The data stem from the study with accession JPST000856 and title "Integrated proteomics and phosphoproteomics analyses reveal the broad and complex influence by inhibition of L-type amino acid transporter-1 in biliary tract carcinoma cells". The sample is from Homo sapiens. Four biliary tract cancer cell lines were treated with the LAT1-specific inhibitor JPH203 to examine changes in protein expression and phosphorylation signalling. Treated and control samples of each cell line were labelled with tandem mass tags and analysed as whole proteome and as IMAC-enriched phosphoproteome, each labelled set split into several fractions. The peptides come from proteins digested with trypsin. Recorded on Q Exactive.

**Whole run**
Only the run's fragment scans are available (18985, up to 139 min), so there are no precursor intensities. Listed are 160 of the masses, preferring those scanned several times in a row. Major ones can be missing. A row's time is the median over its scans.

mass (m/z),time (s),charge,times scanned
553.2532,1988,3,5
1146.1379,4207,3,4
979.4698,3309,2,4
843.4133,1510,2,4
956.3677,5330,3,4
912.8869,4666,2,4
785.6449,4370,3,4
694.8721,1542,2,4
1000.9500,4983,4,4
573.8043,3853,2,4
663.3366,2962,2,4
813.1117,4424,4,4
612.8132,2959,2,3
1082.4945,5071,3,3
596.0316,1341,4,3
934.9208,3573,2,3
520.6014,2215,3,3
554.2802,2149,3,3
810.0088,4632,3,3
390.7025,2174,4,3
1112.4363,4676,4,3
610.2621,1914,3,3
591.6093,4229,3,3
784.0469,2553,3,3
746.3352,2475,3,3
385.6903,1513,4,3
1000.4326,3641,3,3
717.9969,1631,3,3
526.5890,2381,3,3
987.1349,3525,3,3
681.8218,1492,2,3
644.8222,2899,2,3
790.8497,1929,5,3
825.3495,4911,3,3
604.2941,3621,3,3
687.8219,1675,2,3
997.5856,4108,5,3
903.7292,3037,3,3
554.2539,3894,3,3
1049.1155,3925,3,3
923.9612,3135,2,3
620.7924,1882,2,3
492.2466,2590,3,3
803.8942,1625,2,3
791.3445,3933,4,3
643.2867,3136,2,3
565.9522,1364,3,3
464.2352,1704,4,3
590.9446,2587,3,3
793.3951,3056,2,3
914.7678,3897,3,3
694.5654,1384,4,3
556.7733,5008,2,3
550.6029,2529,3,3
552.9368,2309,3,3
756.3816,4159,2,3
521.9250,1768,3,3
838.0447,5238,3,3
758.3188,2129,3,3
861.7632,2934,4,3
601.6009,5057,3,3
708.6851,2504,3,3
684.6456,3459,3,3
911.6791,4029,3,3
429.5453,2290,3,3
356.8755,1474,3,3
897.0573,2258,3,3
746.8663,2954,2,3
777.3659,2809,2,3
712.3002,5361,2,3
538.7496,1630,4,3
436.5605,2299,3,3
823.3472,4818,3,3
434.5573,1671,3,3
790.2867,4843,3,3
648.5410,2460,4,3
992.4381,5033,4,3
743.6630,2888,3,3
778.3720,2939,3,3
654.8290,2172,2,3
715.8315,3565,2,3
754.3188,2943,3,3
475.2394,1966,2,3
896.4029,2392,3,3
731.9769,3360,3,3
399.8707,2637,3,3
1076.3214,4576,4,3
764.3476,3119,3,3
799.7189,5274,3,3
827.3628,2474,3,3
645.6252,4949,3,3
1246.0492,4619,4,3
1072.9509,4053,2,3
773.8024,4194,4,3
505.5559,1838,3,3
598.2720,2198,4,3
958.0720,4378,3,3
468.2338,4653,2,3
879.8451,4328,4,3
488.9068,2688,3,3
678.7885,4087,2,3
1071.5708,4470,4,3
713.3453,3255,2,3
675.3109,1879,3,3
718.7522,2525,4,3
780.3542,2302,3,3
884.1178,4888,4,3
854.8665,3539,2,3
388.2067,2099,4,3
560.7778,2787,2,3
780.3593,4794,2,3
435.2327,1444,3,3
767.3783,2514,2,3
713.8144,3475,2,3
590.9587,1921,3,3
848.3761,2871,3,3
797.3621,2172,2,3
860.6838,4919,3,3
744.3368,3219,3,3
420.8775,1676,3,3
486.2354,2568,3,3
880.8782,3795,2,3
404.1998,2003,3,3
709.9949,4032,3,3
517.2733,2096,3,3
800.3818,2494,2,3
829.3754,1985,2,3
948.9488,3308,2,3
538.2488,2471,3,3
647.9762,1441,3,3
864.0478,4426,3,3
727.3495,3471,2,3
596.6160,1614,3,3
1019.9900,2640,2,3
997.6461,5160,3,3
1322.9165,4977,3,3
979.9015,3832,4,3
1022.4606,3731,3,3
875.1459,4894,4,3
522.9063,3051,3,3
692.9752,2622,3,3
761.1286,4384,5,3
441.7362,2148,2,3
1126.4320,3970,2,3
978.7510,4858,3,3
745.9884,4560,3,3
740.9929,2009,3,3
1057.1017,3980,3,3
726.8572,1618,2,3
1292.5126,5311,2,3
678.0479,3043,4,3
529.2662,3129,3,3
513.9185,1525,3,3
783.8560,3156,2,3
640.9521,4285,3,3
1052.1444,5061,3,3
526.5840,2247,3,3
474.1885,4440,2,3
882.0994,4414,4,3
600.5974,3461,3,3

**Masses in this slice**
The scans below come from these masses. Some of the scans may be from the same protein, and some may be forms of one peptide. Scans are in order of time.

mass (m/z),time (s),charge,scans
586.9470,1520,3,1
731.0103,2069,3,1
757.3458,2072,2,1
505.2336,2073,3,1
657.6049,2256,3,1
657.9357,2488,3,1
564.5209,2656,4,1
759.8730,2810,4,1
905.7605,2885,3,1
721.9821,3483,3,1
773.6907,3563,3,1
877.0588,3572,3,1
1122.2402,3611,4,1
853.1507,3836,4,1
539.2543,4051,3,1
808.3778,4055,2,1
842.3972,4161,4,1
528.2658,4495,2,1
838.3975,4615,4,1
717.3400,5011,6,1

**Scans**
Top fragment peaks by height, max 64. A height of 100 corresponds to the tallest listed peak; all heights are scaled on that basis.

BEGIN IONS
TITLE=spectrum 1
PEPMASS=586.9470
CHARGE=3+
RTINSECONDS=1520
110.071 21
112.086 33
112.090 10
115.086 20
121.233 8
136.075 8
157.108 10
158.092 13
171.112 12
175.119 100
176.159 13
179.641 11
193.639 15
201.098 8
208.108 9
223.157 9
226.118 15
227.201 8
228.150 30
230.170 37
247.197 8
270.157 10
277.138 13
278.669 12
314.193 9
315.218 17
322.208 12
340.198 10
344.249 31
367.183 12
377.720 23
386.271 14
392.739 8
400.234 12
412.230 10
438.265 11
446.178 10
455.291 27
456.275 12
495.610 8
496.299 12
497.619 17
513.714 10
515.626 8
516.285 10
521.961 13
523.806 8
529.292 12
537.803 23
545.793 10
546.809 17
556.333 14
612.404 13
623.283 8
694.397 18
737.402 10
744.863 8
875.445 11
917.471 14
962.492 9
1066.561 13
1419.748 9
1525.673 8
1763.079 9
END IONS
Putative IDs: {"(tmt)-RS(ph)PTSS(ph)PTPQRR": "65%", "(tmt)-RS(ph)PT(ph)SSPTPQRR": "10%"}
Source protein: Dynamin-1 (DNM1, Q05193), if the peptide is right
Assignments under the best match: 175.119 y1 | 230.170 cleaved tag | 112.086 imm R-NH3 | 228.150 b2-H3PO4++ | 455.291 b2-H3PO4 | 377.720 y6++ | 193.639 b1++ | 556.333 y4 | 386.271 b1 | 158.092 y1-NH3 | 277.138 b2++ | 367.183 b4-H2O++ | 278.669 y4++ | 412.230 y7-H3PO4++ | 270.157 y4-NH3++ | 157.108 y1-H2O | 737.402 y6-NH3 | 314.193 y2-NH3

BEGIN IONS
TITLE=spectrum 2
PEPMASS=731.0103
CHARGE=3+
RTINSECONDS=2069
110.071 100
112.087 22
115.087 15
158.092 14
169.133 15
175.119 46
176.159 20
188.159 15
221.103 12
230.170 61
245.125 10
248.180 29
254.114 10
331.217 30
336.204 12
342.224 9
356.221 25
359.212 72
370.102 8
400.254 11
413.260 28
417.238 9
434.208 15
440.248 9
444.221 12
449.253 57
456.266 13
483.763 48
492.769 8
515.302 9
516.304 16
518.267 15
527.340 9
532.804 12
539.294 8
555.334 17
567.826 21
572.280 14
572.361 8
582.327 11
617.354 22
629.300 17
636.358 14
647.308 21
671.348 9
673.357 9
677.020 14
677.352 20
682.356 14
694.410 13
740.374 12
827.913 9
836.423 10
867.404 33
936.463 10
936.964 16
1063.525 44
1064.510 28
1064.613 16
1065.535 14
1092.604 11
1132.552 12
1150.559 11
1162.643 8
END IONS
Putative IDs: {"(tmt)-EPVRADS(ph)PVHM(ox)EQQSR": "99%"}
Source protein: Mediator of RNA polymerase II transcription subunit 26 (MED26, O95402)
Assignments: 110.071 imm H | 359.212 b1 | 230.170 cleaved tag | 449.253 b6++ | 483.763 b7-H3PO4++ | 175.119 y1 | 1063.525 y9-CH4SO | 867.404 y7-CH4SO | 331.217 a1 | 356.221 b4++ | 112.087 imm R-NH3 | 647.308 y5 | 629.300 y5-H2O | 555.334 b3 | 518.267 y4 | 158.092 y1-NH3 | 694.410 b4-NH3 | 456.266 b2 | 245.125 y2-NH3 | 440.248 b6-H2O++ | 527.340 a3 | 1162.643 b9-H3PO4 | 539.294 PVRAD internal

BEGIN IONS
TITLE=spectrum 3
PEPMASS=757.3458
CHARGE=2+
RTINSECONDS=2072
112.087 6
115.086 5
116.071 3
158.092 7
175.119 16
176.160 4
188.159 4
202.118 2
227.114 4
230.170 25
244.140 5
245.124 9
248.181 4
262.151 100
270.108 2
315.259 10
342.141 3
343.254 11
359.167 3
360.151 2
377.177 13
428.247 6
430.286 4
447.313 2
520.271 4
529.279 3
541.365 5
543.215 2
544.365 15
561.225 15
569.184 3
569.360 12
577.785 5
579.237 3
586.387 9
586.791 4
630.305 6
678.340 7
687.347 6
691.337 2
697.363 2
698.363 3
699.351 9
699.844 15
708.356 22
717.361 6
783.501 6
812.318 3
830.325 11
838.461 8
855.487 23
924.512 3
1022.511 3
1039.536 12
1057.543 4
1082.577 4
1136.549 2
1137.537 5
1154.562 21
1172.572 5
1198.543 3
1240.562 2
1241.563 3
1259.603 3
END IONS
Putative IDs: {"(tmt)-ISRPGDS(ph)DDSR": "99%"}
Source protein: Heterogeneous nuclear ribonucleoprotein L (HNRNPL, P14866)
Assignments: 262.151 y2 | 230.170 cleaved tag | 855.487 b6 | 708.356 prec-H3PO4++ | 1154.562 b9-H3PO4 | 175.119 y1 | 561.225 y5-H3PO4 | 377.177 y3 | 569.360 b3-NH3 | 1039.536 b8-H3PO4 | 830.325 y8-H3PO4 | 343.254 b1 | 315.259 a1 | 586.387 b3 | 245.124 y2-NH3 | 838.461 b6-NH3 | 158.092 y1-NH3 | 112.087 imm R-NH3 | 428.247 b6++ | 577.785 b9-H3PO4++ | 244.140 y2-H2O | 430.286 b2 | 520.271 b8-H3PO4++ | 359.167 y3-H2O | 924.512 b7-H3PO4 | 360.151 y3-NH3 | 270.108 PGD internal

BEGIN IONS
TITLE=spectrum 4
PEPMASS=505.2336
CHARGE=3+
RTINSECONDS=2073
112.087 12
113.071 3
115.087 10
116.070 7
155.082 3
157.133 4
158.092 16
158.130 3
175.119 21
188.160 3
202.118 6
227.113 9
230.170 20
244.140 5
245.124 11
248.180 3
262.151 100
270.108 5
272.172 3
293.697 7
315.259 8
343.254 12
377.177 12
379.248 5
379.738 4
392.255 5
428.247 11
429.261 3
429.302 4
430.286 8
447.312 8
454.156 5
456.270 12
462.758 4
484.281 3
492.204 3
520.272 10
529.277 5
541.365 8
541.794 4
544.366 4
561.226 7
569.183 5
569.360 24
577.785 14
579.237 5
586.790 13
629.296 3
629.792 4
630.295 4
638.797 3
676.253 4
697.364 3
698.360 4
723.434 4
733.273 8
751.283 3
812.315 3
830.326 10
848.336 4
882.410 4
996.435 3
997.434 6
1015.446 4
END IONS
The same neutral mass as scan 3, at another charge and at about the same time. Recurring here: scan 3's b1, b2, b6++, y1, y2 and y3.
Putative IDs: {"(tmt)-ISRPGDS(ph)DDSR": "99%"}
Source protein: Heterogeneous nuclear ribonucleoprotein L (HNRNPL, P14866)
Assignments: 262.151 y2 | 569.360 b3-NH3 | 175.119 y1 | 230.170 cleaved tag | 158.092 y1-NH3 | 577.785 b9-H3PO4++ | 377.177 y3 | 343.254 b1 | 112.087 imm R-NH3 | 428.247 b6++ | 245.124 y2-NH3 | 830.326 y8-H3PO4 | 520.272 b8-H3PO4++ | 315.259 a1 | 430.286 b2 | 733.273 y7-H3PO4 | 293.697 b3++ | 561.226 y5-H3PO4 | 244.140 y2-H2O | 270.108 PGD internal | 723.434 b5-NH3 | 676.253 y6-H3PO4 | 462.758 b7-H3PO4++ | 155.082 PG internal | 492.204 y4

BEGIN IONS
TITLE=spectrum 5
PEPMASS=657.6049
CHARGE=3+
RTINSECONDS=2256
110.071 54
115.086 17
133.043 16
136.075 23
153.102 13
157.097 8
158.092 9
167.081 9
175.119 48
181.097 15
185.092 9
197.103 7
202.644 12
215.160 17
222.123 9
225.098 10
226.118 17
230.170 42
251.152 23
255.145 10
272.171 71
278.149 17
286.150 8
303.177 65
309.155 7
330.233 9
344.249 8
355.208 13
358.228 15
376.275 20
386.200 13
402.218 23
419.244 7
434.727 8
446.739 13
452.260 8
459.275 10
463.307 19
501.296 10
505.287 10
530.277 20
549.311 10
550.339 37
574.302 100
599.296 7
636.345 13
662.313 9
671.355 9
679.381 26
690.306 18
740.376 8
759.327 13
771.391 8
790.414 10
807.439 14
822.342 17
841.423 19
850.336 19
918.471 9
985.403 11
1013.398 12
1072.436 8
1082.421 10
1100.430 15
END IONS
Putative IDs: {"(tmt)-GDQC(cam)C(cam)YSHSPPT(ph)PR": "90%", "(tmt)-GDQC(cam)C(cam)YSHS(ph)PPTPR": "5%"}
Source protein: tRNA (guanine(26)-N(2))-dimethyltransferase (TRMT1, Q9NXH9)
Assignments under the best match: 272.171 y2 | 110.071 imm H | 175.119 y1 | 230.170 cleaved tag | 136.075 imm Y | 402.218 b2 | 530.277 b3 | 850.336 b5 | 690.306 b4 | 822.342 a5 | 133.043 imm C(cam) | 1100.430 b7 | 355.208 y3-H3PO4 | 636.345 y6-H3PO4 | 1013.398 b6 | 985.403 a6 | 549.311 y5-H3PO4 | 1082.421 b7-H2O | 255.145 y2-NH3 | 158.092 y1-NH3 | 662.313 a4 | 452.260 y4-H3PO4 | 1072.436 a7

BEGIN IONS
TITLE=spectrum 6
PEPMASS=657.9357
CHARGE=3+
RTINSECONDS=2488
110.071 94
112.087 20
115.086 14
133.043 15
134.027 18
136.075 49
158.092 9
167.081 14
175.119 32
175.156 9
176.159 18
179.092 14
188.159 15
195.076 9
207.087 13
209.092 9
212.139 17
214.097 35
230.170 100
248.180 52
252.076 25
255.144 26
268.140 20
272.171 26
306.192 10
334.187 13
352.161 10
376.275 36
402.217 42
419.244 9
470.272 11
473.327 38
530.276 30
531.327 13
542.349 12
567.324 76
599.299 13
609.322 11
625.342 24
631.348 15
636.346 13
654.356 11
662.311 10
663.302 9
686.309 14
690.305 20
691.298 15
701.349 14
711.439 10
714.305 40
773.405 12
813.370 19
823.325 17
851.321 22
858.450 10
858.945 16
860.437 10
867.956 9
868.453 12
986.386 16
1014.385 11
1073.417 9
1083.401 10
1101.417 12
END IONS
Putative IDs: {"(tmt)-GDQC(cam)C(cam)YSHS(ph)PPTPR picked at isotope +1": "85%", "(tmt)-GDQC(cam)C(cam)YS(ph)HSPPTPR picked at isotope +1": "5%"}
Source protein: tRNA (guanine(26)-N(2))-dimethyltransferase (TRMT1, Q9NXH9)
Assignments under the best match: 230.170 cleaved tag | 110.071 imm H | 567.324 y5 | 136.075 imm Y | 402.217 b2 | 175.119 y1 | 530.276 b3 | 272.171 y2 | 255.144 y2-NH3 | 112.087 imm R-NH3 | 690.305 b4 | 133.043 imm C(cam) | 636.346 y6-H3PO4 | 773.405 y7-H3PO4 | 470.272 y4 | 860.437 y8-H3PO4 | 662.311 a4 | 1083.401 b7-NH3 | 158.092 y1-NH3

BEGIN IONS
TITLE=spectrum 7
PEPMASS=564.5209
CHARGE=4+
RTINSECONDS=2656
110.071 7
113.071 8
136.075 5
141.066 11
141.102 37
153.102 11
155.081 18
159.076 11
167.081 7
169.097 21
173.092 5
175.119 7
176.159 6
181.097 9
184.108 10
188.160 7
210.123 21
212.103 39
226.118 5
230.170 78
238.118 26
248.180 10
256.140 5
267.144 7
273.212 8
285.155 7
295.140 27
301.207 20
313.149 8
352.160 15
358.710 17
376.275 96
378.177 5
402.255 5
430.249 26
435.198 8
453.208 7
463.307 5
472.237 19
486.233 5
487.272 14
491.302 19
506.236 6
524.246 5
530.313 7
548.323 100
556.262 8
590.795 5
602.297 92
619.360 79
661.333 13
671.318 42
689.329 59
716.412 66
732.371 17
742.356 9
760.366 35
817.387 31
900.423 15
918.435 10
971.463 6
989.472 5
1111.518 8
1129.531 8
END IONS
Putative IDs: {"(tmt)-AEGDSAGTAGT(ph)PGGTPAGDK(tmt)": "60%", "(tmt)-AEGDSAGTAGTPGGT(ph)PAGDK(tmt)": "40%"}
Source protein: SWI/SNF-related matrix-associated actin-dependent regulator of chromatin subfamily D member 2 (SMARCD2, Q92925)
Assignments under the best match: 548.323 y3 | 376.275 y1 | 602.297 b4 | 619.360 y4 | 230.170 cleaved tag | 716.412 y5 | 689.329 b5 | 671.318 b5-H2O | 212.103 PGG internal | 141.102 PA-CO internal | 760.366 b6 | 817.387 b7 | 430.249 b2 | 169.097 PA internal | 301.207 b1 | 491.302 y2 | 155.081 PG internal | 358.710 y5++ | 732.371 a6 | 900.423 b8-H2O | 487.272 b3 | 661.333 a5 | 141.066 SA-H2O internal | 159.076 SA internal | 918.435 b8 | 742.356 b6-H2O | 1129.531 b11-H3PO4 | 313.149 PGGT internal | 273.212 a1 | 530.313 y3-H2O | 971.463 b9-H2O | 989.472 b9 | 173.092 TA internal | 402.255 a2 | 226.118 PAG internal

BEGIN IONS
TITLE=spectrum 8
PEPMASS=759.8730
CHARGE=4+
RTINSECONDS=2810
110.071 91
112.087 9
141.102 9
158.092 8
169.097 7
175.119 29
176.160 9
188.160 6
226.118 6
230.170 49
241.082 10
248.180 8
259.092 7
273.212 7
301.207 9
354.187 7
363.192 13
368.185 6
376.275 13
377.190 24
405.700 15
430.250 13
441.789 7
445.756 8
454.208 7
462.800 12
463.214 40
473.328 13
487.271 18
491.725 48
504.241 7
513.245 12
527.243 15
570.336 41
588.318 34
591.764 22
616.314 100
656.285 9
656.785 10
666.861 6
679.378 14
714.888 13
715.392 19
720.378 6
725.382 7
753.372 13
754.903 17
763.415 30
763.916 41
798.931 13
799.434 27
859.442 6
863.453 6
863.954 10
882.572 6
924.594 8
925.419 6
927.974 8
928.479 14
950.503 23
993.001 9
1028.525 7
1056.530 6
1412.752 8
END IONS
Putative IDs: {"(tmt)-AEGEHGDGAEEEAPPAGPRPGPEPAGLGR": "99%"}
Source protein: Protein unc-93 homolog B1 (UNC93B1, Q9H1C4)
Assignments: 616.314 b4 | 110.071 imm H | 230.170 cleaved tag | 491.725 b8++ | 763.916 y16++ M+1 | 570.336 y6 | 463.214 b7++ | 588.318 a4 | 763.415 y16++ | 175.119 y1 | 377.190 b5++ | 950.503 y10 | 591.764 b10++ | 715.392 y15++ M+1 | 487.271 b3 | 754.903 y16-NH3++ | 405.700 b6++ | 527.243 b9++ | 928.479 y19++ M+1 | 430.250 b2 | 798.931 y17++ | 714.888 y15++ | 753.372 b5 | 863.954 y18++ M+1 | 656.785 b11++ M+1 | 241.082 EE-H2O internal | 656.285 b11++ | 112.087 imm R-NH3 | 301.207 b1 | 141.102 AP-CO internal | 927.974 y19++ | 158.092 y1-NH3 | 259.092 EE internal | 273.212 a1 | 725.382 a5 | 169.097 AP internal | 454.208 b7-H2O++ | 226.118 PAG internal | 925.419 b7 | 863.453 y18++ | 368.185 b5-H2O++ | 1056.530 y22++

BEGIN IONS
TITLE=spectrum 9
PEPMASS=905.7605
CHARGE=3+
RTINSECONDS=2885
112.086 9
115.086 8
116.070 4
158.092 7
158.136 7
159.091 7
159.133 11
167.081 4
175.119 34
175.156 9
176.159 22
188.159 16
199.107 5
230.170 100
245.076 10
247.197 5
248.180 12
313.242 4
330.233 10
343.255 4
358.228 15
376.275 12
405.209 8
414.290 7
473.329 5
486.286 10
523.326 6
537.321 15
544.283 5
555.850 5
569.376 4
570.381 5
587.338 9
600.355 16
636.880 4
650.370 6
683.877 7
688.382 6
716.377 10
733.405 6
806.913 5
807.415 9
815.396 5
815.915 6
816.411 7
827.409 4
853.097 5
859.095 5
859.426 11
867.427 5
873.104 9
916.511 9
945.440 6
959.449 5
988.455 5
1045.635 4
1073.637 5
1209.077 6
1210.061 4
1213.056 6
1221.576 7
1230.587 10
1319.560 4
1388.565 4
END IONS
Putative IDs: {"(tmt)-QQTEK(tmt)PES(ph)EDEWERTER": "99%"}
Source protein: Pre-mRNA-splicing factor ATP-dependent RNA helicase DHX16 (DHX16, O60231)
Assignments: 230.170 cleaved tag | 175.119 y1 | 358.228 b1 | 537.321 b5++ | 330.233 a1 | 716.377 b4 | 486.286 b2 | 112.086 imm R-NH3 | 587.338 b3 | 807.415 b10-H3PO4++ M+1 | 873.104 prec-H3PO4+++ | 405.209 y3 | 159.091 imm W | 158.092 y1-NH3 | 688.382 a4 | 650.370 b7++ | 988.455 y7-NH3 | 806.913 b10-H3PO4++ | 544.283 y4-NH3 | 1073.637 b5 | 1045.635 a5

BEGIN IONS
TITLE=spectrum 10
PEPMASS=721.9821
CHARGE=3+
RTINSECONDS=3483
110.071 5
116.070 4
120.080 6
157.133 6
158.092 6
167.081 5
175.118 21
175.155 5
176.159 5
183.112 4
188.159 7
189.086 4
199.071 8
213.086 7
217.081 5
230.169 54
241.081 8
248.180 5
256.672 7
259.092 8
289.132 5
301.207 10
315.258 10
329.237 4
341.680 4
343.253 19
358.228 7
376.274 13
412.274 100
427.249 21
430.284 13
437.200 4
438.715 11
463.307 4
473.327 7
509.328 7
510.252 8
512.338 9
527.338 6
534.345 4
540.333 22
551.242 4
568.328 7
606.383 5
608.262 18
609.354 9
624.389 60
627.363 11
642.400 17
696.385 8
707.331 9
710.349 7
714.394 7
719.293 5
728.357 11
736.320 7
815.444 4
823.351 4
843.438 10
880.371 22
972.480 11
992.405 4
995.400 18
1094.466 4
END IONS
Putative IDs: {"(tmt)-AGS(ph)ISSEEVDGSQGNMMR": "98%"}
Source protein: Biorientation of chromosomes in cell division protein 1-like 1 (BOD1L1, Q8NFC6)
Assignments: 230.169 cleaved tag | 540.333 b4-H3PO4 | 880.371 y8 | 427.249 b3-H3PO4 | 175.118 y1 | 608.262 y5 | 995.400 y9 | 627.363 b5-H3PO4 | 972.480 b8-H3PO4 | 301.207 b1 | 843.438 b7-H3PO4 | 707.331 b5-H2O | 736.320 y6 | 358.228 b2 | 714.394 b6-H3PO4 | 158.092 y1-NH3 | 719.293 y6-NH3 | 289.132 y2-NH3 | 823.351 y7 | 1094.466 y10 | 437.200 y3 | 551.242 y4

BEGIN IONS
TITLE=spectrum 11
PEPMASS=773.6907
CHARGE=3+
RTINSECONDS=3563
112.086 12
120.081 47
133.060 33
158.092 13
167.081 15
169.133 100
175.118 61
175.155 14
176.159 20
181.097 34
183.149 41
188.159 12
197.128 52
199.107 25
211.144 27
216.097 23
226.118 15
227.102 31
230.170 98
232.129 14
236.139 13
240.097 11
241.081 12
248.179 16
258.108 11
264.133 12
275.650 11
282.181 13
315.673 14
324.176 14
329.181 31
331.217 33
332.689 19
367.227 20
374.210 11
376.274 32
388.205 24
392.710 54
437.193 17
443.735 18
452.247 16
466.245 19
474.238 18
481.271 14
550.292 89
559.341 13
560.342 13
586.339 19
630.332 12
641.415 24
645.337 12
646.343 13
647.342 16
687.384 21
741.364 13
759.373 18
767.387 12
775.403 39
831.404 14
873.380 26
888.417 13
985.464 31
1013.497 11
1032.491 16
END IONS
Putative IDs: {"(tmt)-EDRAT(ph)FAFSPEEQQAQR": "99%"}
Source protein: Cell surface hyaluronidase CEMIP2 (CEMIP2, Q9UHN6)
Assignments: 230.170 cleaved tag | 175.118 y1 | 392.710 b5-H3PO4++ | 120.081 imm F | 331.217 a1 | 985.464 y8 | 466.245 b6-H3PO4++ | 474.238 b2 | 759.373 y6 | 315.673 b3++ | 158.092 y1-NH3 | 741.364 y6-H2O | 888.417 y7 | 112.086 imm R-NH3 | 630.332 b3 | 374.210 y3

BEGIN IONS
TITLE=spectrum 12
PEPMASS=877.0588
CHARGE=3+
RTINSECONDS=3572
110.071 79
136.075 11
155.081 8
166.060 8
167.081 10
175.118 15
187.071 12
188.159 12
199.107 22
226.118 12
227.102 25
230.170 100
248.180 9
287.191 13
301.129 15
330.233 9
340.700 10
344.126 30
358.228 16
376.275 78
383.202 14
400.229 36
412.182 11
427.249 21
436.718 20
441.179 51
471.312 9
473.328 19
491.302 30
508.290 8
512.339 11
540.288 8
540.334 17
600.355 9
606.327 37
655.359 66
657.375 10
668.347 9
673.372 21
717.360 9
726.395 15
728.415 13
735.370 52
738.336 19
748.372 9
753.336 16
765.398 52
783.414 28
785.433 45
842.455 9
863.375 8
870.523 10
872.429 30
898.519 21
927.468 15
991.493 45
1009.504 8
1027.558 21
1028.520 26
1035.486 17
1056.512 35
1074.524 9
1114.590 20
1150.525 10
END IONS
Putative IDs: {"(tmt)-GAS(ph)LDAGSGEPPMDYHEDDK(tmt)": "99%"}
Source protein: Anoctamin-1 (ANO1, Q5XXA6)
Assignments: 230.170 cleaved tag | 110.071 imm H | 376.275 y1 | 655.359 b5-H3PO4 | 735.370 y4 | 441.179 PPMD internal | 606.327 y3 | 1056.512 b10-H3PO4 | 344.126 PMD internal | 491.302 y2 | 872.429 y5 | 783.414 b7-H3PO4 | 227.102 EP internal | 199.107 EP-CO internal | 427.249 b3-H3PO4 | 436.718 y5++ | 738.336 y10++ | 1035.486 y6 | 540.334 b4-H3PO4 | 753.336 b5 | 358.228 b2 | 301.129 YH internal | 726.395 b6-H3PO4 | 927.468 b9-H3PO4 | 287.191 b1 | 187.071 DA internal | 136.075 imm Y | 1150.525 y7 | 330.233 a2 | 717.360 y4-H2O

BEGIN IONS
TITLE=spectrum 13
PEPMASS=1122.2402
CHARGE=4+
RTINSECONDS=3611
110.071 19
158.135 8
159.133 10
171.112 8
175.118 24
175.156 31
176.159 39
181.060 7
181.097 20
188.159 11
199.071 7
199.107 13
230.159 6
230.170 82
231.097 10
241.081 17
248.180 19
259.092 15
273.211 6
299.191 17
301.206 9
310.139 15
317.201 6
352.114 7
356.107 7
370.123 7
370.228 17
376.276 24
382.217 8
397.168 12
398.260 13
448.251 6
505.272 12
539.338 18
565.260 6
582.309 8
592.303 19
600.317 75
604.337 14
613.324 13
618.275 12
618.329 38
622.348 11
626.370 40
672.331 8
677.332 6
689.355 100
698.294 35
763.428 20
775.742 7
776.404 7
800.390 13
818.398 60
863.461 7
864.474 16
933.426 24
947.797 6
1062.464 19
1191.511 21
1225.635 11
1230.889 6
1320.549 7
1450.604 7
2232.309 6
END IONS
Putative IDs: {"(tmt)-S(ph)VSDPVEDK(tmt)K(tmt)EQES(ph)DEEEEEEEEDEPSGATTR": "75%", "(tmt)-SVS(ph)DPVEDK(tmt)K(tmt)EQES(ph)DEEEEEEEEDEPSGATTR": "15%"}
Source protein: Biorientation of chromosomes in cell division protein 1-like 1 (BOD1L1, Q8NFC6)
Assignments under the best match: 689.355 y7 | 230.170 cleaved tag | 600.317 b4-H3PO4 | 818.398 y8 | 698.294 b4 | 175.118 y1 | 933.426 y9 | 1191.511 y11 | 592.303 y6 | 1062.464 y10 | 241.081 EE-H2O internal | 259.092 EE internal | 398.260 b2-H3PO4 | 800.390 y8-H2O | 397.168 b1 | 505.272 y5 | 231.097 EE-CO internal | 672.331 y7-NH3 | 1320.549 y12 | 448.251 y4 | 565.260 b3-H2O

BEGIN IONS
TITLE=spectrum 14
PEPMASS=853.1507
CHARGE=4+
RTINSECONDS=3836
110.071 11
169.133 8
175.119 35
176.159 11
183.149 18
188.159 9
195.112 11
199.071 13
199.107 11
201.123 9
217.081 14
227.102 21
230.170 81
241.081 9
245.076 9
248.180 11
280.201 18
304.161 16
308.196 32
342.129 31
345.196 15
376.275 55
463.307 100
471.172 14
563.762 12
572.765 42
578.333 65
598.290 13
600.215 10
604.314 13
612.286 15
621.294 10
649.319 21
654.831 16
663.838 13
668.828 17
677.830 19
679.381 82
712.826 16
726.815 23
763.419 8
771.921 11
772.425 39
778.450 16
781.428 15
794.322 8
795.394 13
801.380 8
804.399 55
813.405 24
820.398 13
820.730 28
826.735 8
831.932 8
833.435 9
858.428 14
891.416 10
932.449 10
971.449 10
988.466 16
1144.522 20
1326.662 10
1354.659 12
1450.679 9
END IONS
Putative IDs: {"(tmt)-EREC(cam)SPS(ph)SPLPPLPEDEEGSEVTN(deam)SK(tmt)": "90%"}
Source protein: Protein lin-37 homolog (LIN37, Q96GY3)
Assignments: 463.307 y2 | 679.381 y4 | 230.170 cleaved tag | 578.333 y3 | 376.275 y1 | 572.765 b8-H3PO4++ | 308.196 PLP internal | 342.129 PED internal | 726.815 b10++ | 227.102 PE internal | 649.319 PPLPED internal | 1144.522 b8-H3PO4 | 677.830 b10-H3PO4++ | 988.466 b6 | 712.826 y11++ | 778.450 y5 | 471.172 PEDE internal | 217.081 SE internal | 199.071 SE-H2O internal | 1354.659 b10-H3PO4 | 195.112 PP internal | 199.107 PE-CO internal | 971.449 b6-NH3 | 891.416 b5 | 621.294 b9-H3PO4++ | 600.215 PEDEE internal | 201.123 VT internal | 245.076 ED internal

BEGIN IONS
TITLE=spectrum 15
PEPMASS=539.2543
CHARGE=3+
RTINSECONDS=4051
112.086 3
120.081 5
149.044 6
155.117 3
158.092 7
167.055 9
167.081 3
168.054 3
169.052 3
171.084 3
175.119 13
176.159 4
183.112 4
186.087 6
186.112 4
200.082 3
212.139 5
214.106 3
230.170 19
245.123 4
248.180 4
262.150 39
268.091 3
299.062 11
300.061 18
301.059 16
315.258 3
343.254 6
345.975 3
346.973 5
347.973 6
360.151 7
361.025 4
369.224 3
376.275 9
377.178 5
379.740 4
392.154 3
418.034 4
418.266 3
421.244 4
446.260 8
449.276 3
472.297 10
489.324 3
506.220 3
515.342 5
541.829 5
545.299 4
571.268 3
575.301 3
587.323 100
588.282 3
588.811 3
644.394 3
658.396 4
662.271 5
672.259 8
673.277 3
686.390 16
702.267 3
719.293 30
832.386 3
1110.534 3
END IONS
Putative IDs: {"(tmt)-IEDVLGS(ph)SEDSR": "65%", "(tmt)-IEDVLGSS(ph)EDSR": "30%"}
Source protein: P2Y purinoceptor 2 (P2RY2, P41231)
Assignments under the best match: 587.323 b3 | 262.150 y2 | 719.293 y7-H3PO4 | 230.170 cleaved tag | 686.390 b4 | 175.119 y1 | 472.297 b2 | 158.092 y1-NH3 | 360.151 y3-NH3 | 343.254 b1 | 662.271 y6-H3PO4 | 377.178 y3 | 245.123 y2-NH3 | 658.396 a4 | 112.086 imm R-NH3 | 315.258 a1 | 1110.534 b8 | 506.220 y4 | 832.386 y8-H3PO4

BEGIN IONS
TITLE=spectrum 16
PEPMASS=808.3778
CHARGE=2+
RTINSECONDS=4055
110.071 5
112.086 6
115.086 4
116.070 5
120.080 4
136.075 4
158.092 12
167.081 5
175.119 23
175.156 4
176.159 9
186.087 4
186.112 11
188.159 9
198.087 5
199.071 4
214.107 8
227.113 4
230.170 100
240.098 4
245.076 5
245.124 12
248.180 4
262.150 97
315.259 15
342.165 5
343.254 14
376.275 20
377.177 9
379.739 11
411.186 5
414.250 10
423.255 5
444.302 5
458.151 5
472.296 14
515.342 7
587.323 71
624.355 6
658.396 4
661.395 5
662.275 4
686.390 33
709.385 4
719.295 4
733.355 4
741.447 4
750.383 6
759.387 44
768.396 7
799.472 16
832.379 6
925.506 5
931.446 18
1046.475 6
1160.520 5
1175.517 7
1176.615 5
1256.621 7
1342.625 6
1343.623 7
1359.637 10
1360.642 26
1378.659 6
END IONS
Putative IDs: {"(tmt)-IEDVLGS(ph)SEDSR": "75%", "(tmt)-IEDVLGSS(ph)EDSR": "25%"}
Source protein: P2Y purinoceptor 2 (P2RY2, P41231)
Assignments under the best match: 230.170 cleaved tag | 262.150 y2 | 587.323 b3 | 759.387 prec-H3PO4++ | 686.390 b4 | 175.119 y1 | 931.446 y9-H3PO4 | 799.472 b5 | 315.259 a1 | 472.296 b2 | 343.254 b1 | 158.092 y1-NH3 | 245.124 y2-NH3 | 377.177 y3 | 1175.517 y11-H3PO4 | 1256.621 b10-H3PO4 | 112.086 imm R-NH3 | 832.379 y8-H3PO4 | 1046.475 y10-H3PO4 | 444.302 a2 | 245.076 ED internal | 658.396 a4 | 719.295 y7-H3PO4 | 662.275 y6-H3PO4

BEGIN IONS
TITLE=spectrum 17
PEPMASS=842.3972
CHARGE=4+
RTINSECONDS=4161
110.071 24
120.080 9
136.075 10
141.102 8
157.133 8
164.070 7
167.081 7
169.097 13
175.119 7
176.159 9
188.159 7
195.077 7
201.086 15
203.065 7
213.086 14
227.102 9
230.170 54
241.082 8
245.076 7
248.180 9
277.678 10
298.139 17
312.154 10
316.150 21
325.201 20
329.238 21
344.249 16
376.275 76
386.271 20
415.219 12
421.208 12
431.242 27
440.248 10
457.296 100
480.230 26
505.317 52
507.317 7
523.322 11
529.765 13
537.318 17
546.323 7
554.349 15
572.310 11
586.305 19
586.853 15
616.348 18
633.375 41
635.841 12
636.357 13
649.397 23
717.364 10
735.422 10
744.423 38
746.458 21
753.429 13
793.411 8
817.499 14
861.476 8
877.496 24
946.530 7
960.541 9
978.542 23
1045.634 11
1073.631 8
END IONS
Putative IDs: {"(tmt)-VQPPPETPAEEEM(ox)ETET(ph)EAEALQEK(tmt)": "40%", "(tmt)-VQPPPETPAEEEM(ox)ET(ph)ETEAEALQEK(tmt)": "35%", "(tmt)-VQPPPET(ph)PAEEEM(ox)ETETEAEALQEK(tmt)": "15%"}
Source protein: Proline-, glutamic acid- and leucine-rich protein 1 (PELP1, Q8IZL8)
Assignments under the best match: 457.296 b2 | 376.275 y1 | 230.170 cleaved tag | 505.317 y2 | 633.375 y3 | 877.496 b6 | 978.542 b7 | 746.458 y4 | 329.238 b1 | 616.348 y3-NH3 | 537.318 b3-NH3 | 298.139 PAE internal | 554.349 b3 | 817.499 y5 | 421.208 PPPE internal | 960.541 b7-H2O | 946.530 y6

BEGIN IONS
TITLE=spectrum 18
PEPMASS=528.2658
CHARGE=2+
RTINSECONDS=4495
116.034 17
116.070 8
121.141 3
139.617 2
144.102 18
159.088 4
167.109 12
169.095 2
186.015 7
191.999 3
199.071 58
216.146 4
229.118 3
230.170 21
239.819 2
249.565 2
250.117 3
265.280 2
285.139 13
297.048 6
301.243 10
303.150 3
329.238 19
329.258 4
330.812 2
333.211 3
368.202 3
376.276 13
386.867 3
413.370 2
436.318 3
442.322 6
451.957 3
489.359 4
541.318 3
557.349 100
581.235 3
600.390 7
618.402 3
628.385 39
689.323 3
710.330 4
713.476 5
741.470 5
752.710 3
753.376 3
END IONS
Putative IDs: {"(tmt)-VLDALES(ph)": "99%"}
Source protein: TBC1 domain family member 23 (TBC1D23, Q9NUY8)
Assignments: 557.349 b3 | 628.385 b4 | 230.170 cleaved tag | 329.238 b1 | 301.243 a1 | 600.390 a4 | 186.015 y1 | 442.322 b2 | 297.048 y2-H2O | 741.470 b5 | 713.476 a5 | 229.118 LD internal

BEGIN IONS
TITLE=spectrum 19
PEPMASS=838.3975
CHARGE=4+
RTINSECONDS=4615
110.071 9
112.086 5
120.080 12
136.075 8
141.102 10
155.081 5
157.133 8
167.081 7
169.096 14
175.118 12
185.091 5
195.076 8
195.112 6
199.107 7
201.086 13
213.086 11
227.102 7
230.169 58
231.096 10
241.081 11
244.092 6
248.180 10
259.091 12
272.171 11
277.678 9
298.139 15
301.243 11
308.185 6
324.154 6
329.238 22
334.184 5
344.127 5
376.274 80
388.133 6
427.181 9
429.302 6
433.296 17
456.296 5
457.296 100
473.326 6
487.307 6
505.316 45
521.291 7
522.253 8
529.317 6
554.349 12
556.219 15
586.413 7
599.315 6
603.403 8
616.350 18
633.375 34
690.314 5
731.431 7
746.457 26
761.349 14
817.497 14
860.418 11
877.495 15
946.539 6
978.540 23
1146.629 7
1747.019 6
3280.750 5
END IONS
Putative IDs: {"(tmt)-VQPPPETPAEEEMET(ph)ETEAEALQEK(tmt)": "55%", "(tmt)-VQPPPETPAEEEMETET(ph)EAEALQEK(tmt)": "45%"}
Source protein: Proline-, glutamic acid- and leucine-rich protein 1 (PELP1, Q8IZL8)
Assignments under the best match: 457.296 b2 | 376.274 y1 | 230.169 cleaved tag | 505.316 y2 | 633.375 y3 | 746.457 y4 | 978.540 b7 | 329.238 b1 | 616.350 y3-NH3 | 877.495 b6 | 298.139 PAE internal | 556.219 PAEEE internal | 169.096 PA internal | 817.497 y5 | 201.086 AE internal | 554.349 b3 | 259.091 EE internal | 301.243 a1 | 241.081 EE-H2O internal | 213.086 ET-H2O internal | 860.418 y13-H3PO4++ | 231.096 ET internal | 141.102 PA-CO internal | 427.181 PAEE internal | 522.253 PPPET internal | 1146.629 b9 | 227.102 PE internal | 199.107 TP internal | 731.431 b5-NH3 | 308.185 y3-H2O++ | 195.112 PP internal | 429.302 a2 | 324.154 PPE internal | 388.133 EEE internal | 487.307 y2-H2O | 946.539 y6

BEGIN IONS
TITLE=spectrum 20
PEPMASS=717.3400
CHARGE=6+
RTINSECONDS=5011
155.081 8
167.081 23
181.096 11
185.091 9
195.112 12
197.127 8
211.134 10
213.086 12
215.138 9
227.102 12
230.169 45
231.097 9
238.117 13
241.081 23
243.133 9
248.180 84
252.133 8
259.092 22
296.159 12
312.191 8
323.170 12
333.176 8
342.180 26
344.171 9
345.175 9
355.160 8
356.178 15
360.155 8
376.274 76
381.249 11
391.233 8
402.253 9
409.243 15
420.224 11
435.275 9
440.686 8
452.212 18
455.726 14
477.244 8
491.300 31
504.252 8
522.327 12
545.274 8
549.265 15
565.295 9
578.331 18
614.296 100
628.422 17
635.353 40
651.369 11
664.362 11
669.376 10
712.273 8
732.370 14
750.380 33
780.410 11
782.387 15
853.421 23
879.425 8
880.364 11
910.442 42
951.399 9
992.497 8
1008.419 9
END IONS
Putative IDs: {"(tmt)-EGES(ph)PAAGPPPQELVEEEPSAPPTLLEEETEDGSDK(tmt)": "90%"}
Source protein: Proline-, glutamic acid- and leucine-rich protein 1 (PELP1, Q8IZL8)
Assignments: 614.296 b4-H3PO4 | 376.274 y1 | 230.169 cleaved tag | 910.442 b8-H3PO4 | 635.353 y4 | 750.380 y5 | 491.300 y2 | 853.421 b7-H3PO4 | 241.081 EE-H2O internal | 167.081 PS-H2O internal | 259.092 EE internal | 452.212 PPQE internal | 578.331 y3 | 409.243 PPTL internal | 782.387 b6-H3PO4 | 549.265 PPPQE internal | 732.370 y5-H2O | 522.327 PPTLL internal | 323.170 PPQ internal | 195.112 PP internal | 296.159 PPT internal | 227.102 EP internal | 213.086 ET-H2O internal | 880.364 b6 | 651.369 PPTLLE internal | 420.224 PPPQ internal | 664.362 PPQELV internal | 951.399 b7 | 1008.419 b8 | 243.133 EL internal | 215.138 TL internal | 565.295 PPQEL internal | 185.091 PS internal | 231.097 ET internal | 712.273 b4 | 355.160 PQE internal | 312.191 PTL internal | 155.081 GP internal | 197.127 TL-H2O internal | 252.133 GPP internal | 879.425 y6 | 545.274 b3

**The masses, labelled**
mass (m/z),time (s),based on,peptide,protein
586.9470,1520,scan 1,(tmt)-RS(ph)PTSS(ph)PTPQRR (uncertain),"DNM1, if the peptide is right"
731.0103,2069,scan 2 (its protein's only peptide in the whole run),(tmt)-EPVRADS(ph)PVHM(ox)EQQSR,MED26 (rests on one peptide)
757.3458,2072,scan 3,(tmt)-ISRPGDS(ph)DDSR,HNRNPL
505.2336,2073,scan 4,(tmt)-ISRPGDS(ph)DDSR,HNRNPL
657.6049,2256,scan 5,(tmt)-GDQC(cam)C(cam)YSHSPPT(ph)PR (site uncertain),TRMT1
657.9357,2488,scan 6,(tmt)-GDQC(cam)C(cam)YSHS(ph)PPTPR picked at isotope +1 (site uncertain),TRMT1
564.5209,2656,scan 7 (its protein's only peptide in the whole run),(tmt)-AEGDSAGTAGT(ph)PGGTPAGDK(tmt) (site uncertain),SMARCD2 (rests on one peptide)
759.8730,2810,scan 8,(tmt)-AEGEHGDGAEEEAPPAGPRPGPEPAGLGR,UNC93B1
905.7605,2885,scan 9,(tmt)-QQTEK(tmt)PES(ph)EDEWERTER,DHX16
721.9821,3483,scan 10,(tmt)-AGS(ph)ISSEEVDGSQGNMMR,BOD1L1
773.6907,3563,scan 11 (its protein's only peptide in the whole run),(tmt)-EDRAT(ph)FAFSPEEQQAQR,CEMIP2 (rests on one peptide)
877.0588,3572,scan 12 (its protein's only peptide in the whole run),(tmt)-GAS(ph)LDAGSGEPPMDYHEDDK(tmt),ANO1 (rests on one peptide)
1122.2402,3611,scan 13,(tmt)-S(ph)VSDPVEDK(tmt)K(tmt)EQES(ph)DEEEEEEEEDEPSGATTR (site uncertain),BOD1L1
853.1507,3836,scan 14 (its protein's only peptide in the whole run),(tmt)-EREC(cam)SPS(ph)SPLPPLPEDEEGSEVTN(deam)SK(tmt),LIN37 (rests on one peptide)
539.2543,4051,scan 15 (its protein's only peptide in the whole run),(tmt)-IEDVLGS(ph)SEDSR (site uncertain),P2RY2 (rests on one peptide)
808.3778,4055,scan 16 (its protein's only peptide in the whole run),(tmt)-IEDVLGS(ph)SEDSR (site uncertain),P2RY2 (rests on one peptide)
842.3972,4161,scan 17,(tmt)-VQPPPETPAEEEM(ox)ETET(ph)EAEALQEK(tmt) (site uncertain),PELP1
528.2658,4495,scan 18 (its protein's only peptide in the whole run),(tmt)-VLDALES(ph),TBC1D23 (rests on one peptide)
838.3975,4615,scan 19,(tmt)-VQPPPETPAEEEMET(ph)ETEAEALQEK(tmt) (site uncertain),PELP1
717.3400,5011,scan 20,(tmt)-EGES(ph)PAAGPPPQELVEEEPSAPPTLLEEETEDGSDK(tmt),PELP1

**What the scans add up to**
- Scans 10 and 13: 2 peptides of Biorientation of chromosomes in cell division protein 1-like 1 (BOD1L1, Q8NFC6). These scans cover residues 1699-1716 and 2973-3004 of its 3051 residues.
- Scans 17, 19 and 20: 2 peptides of Proline-, glutamic acid- and leucine-rich protein 1 (PELP1, Q8IZL8). These scans cover residues 1040-1100 of its 1130 residues.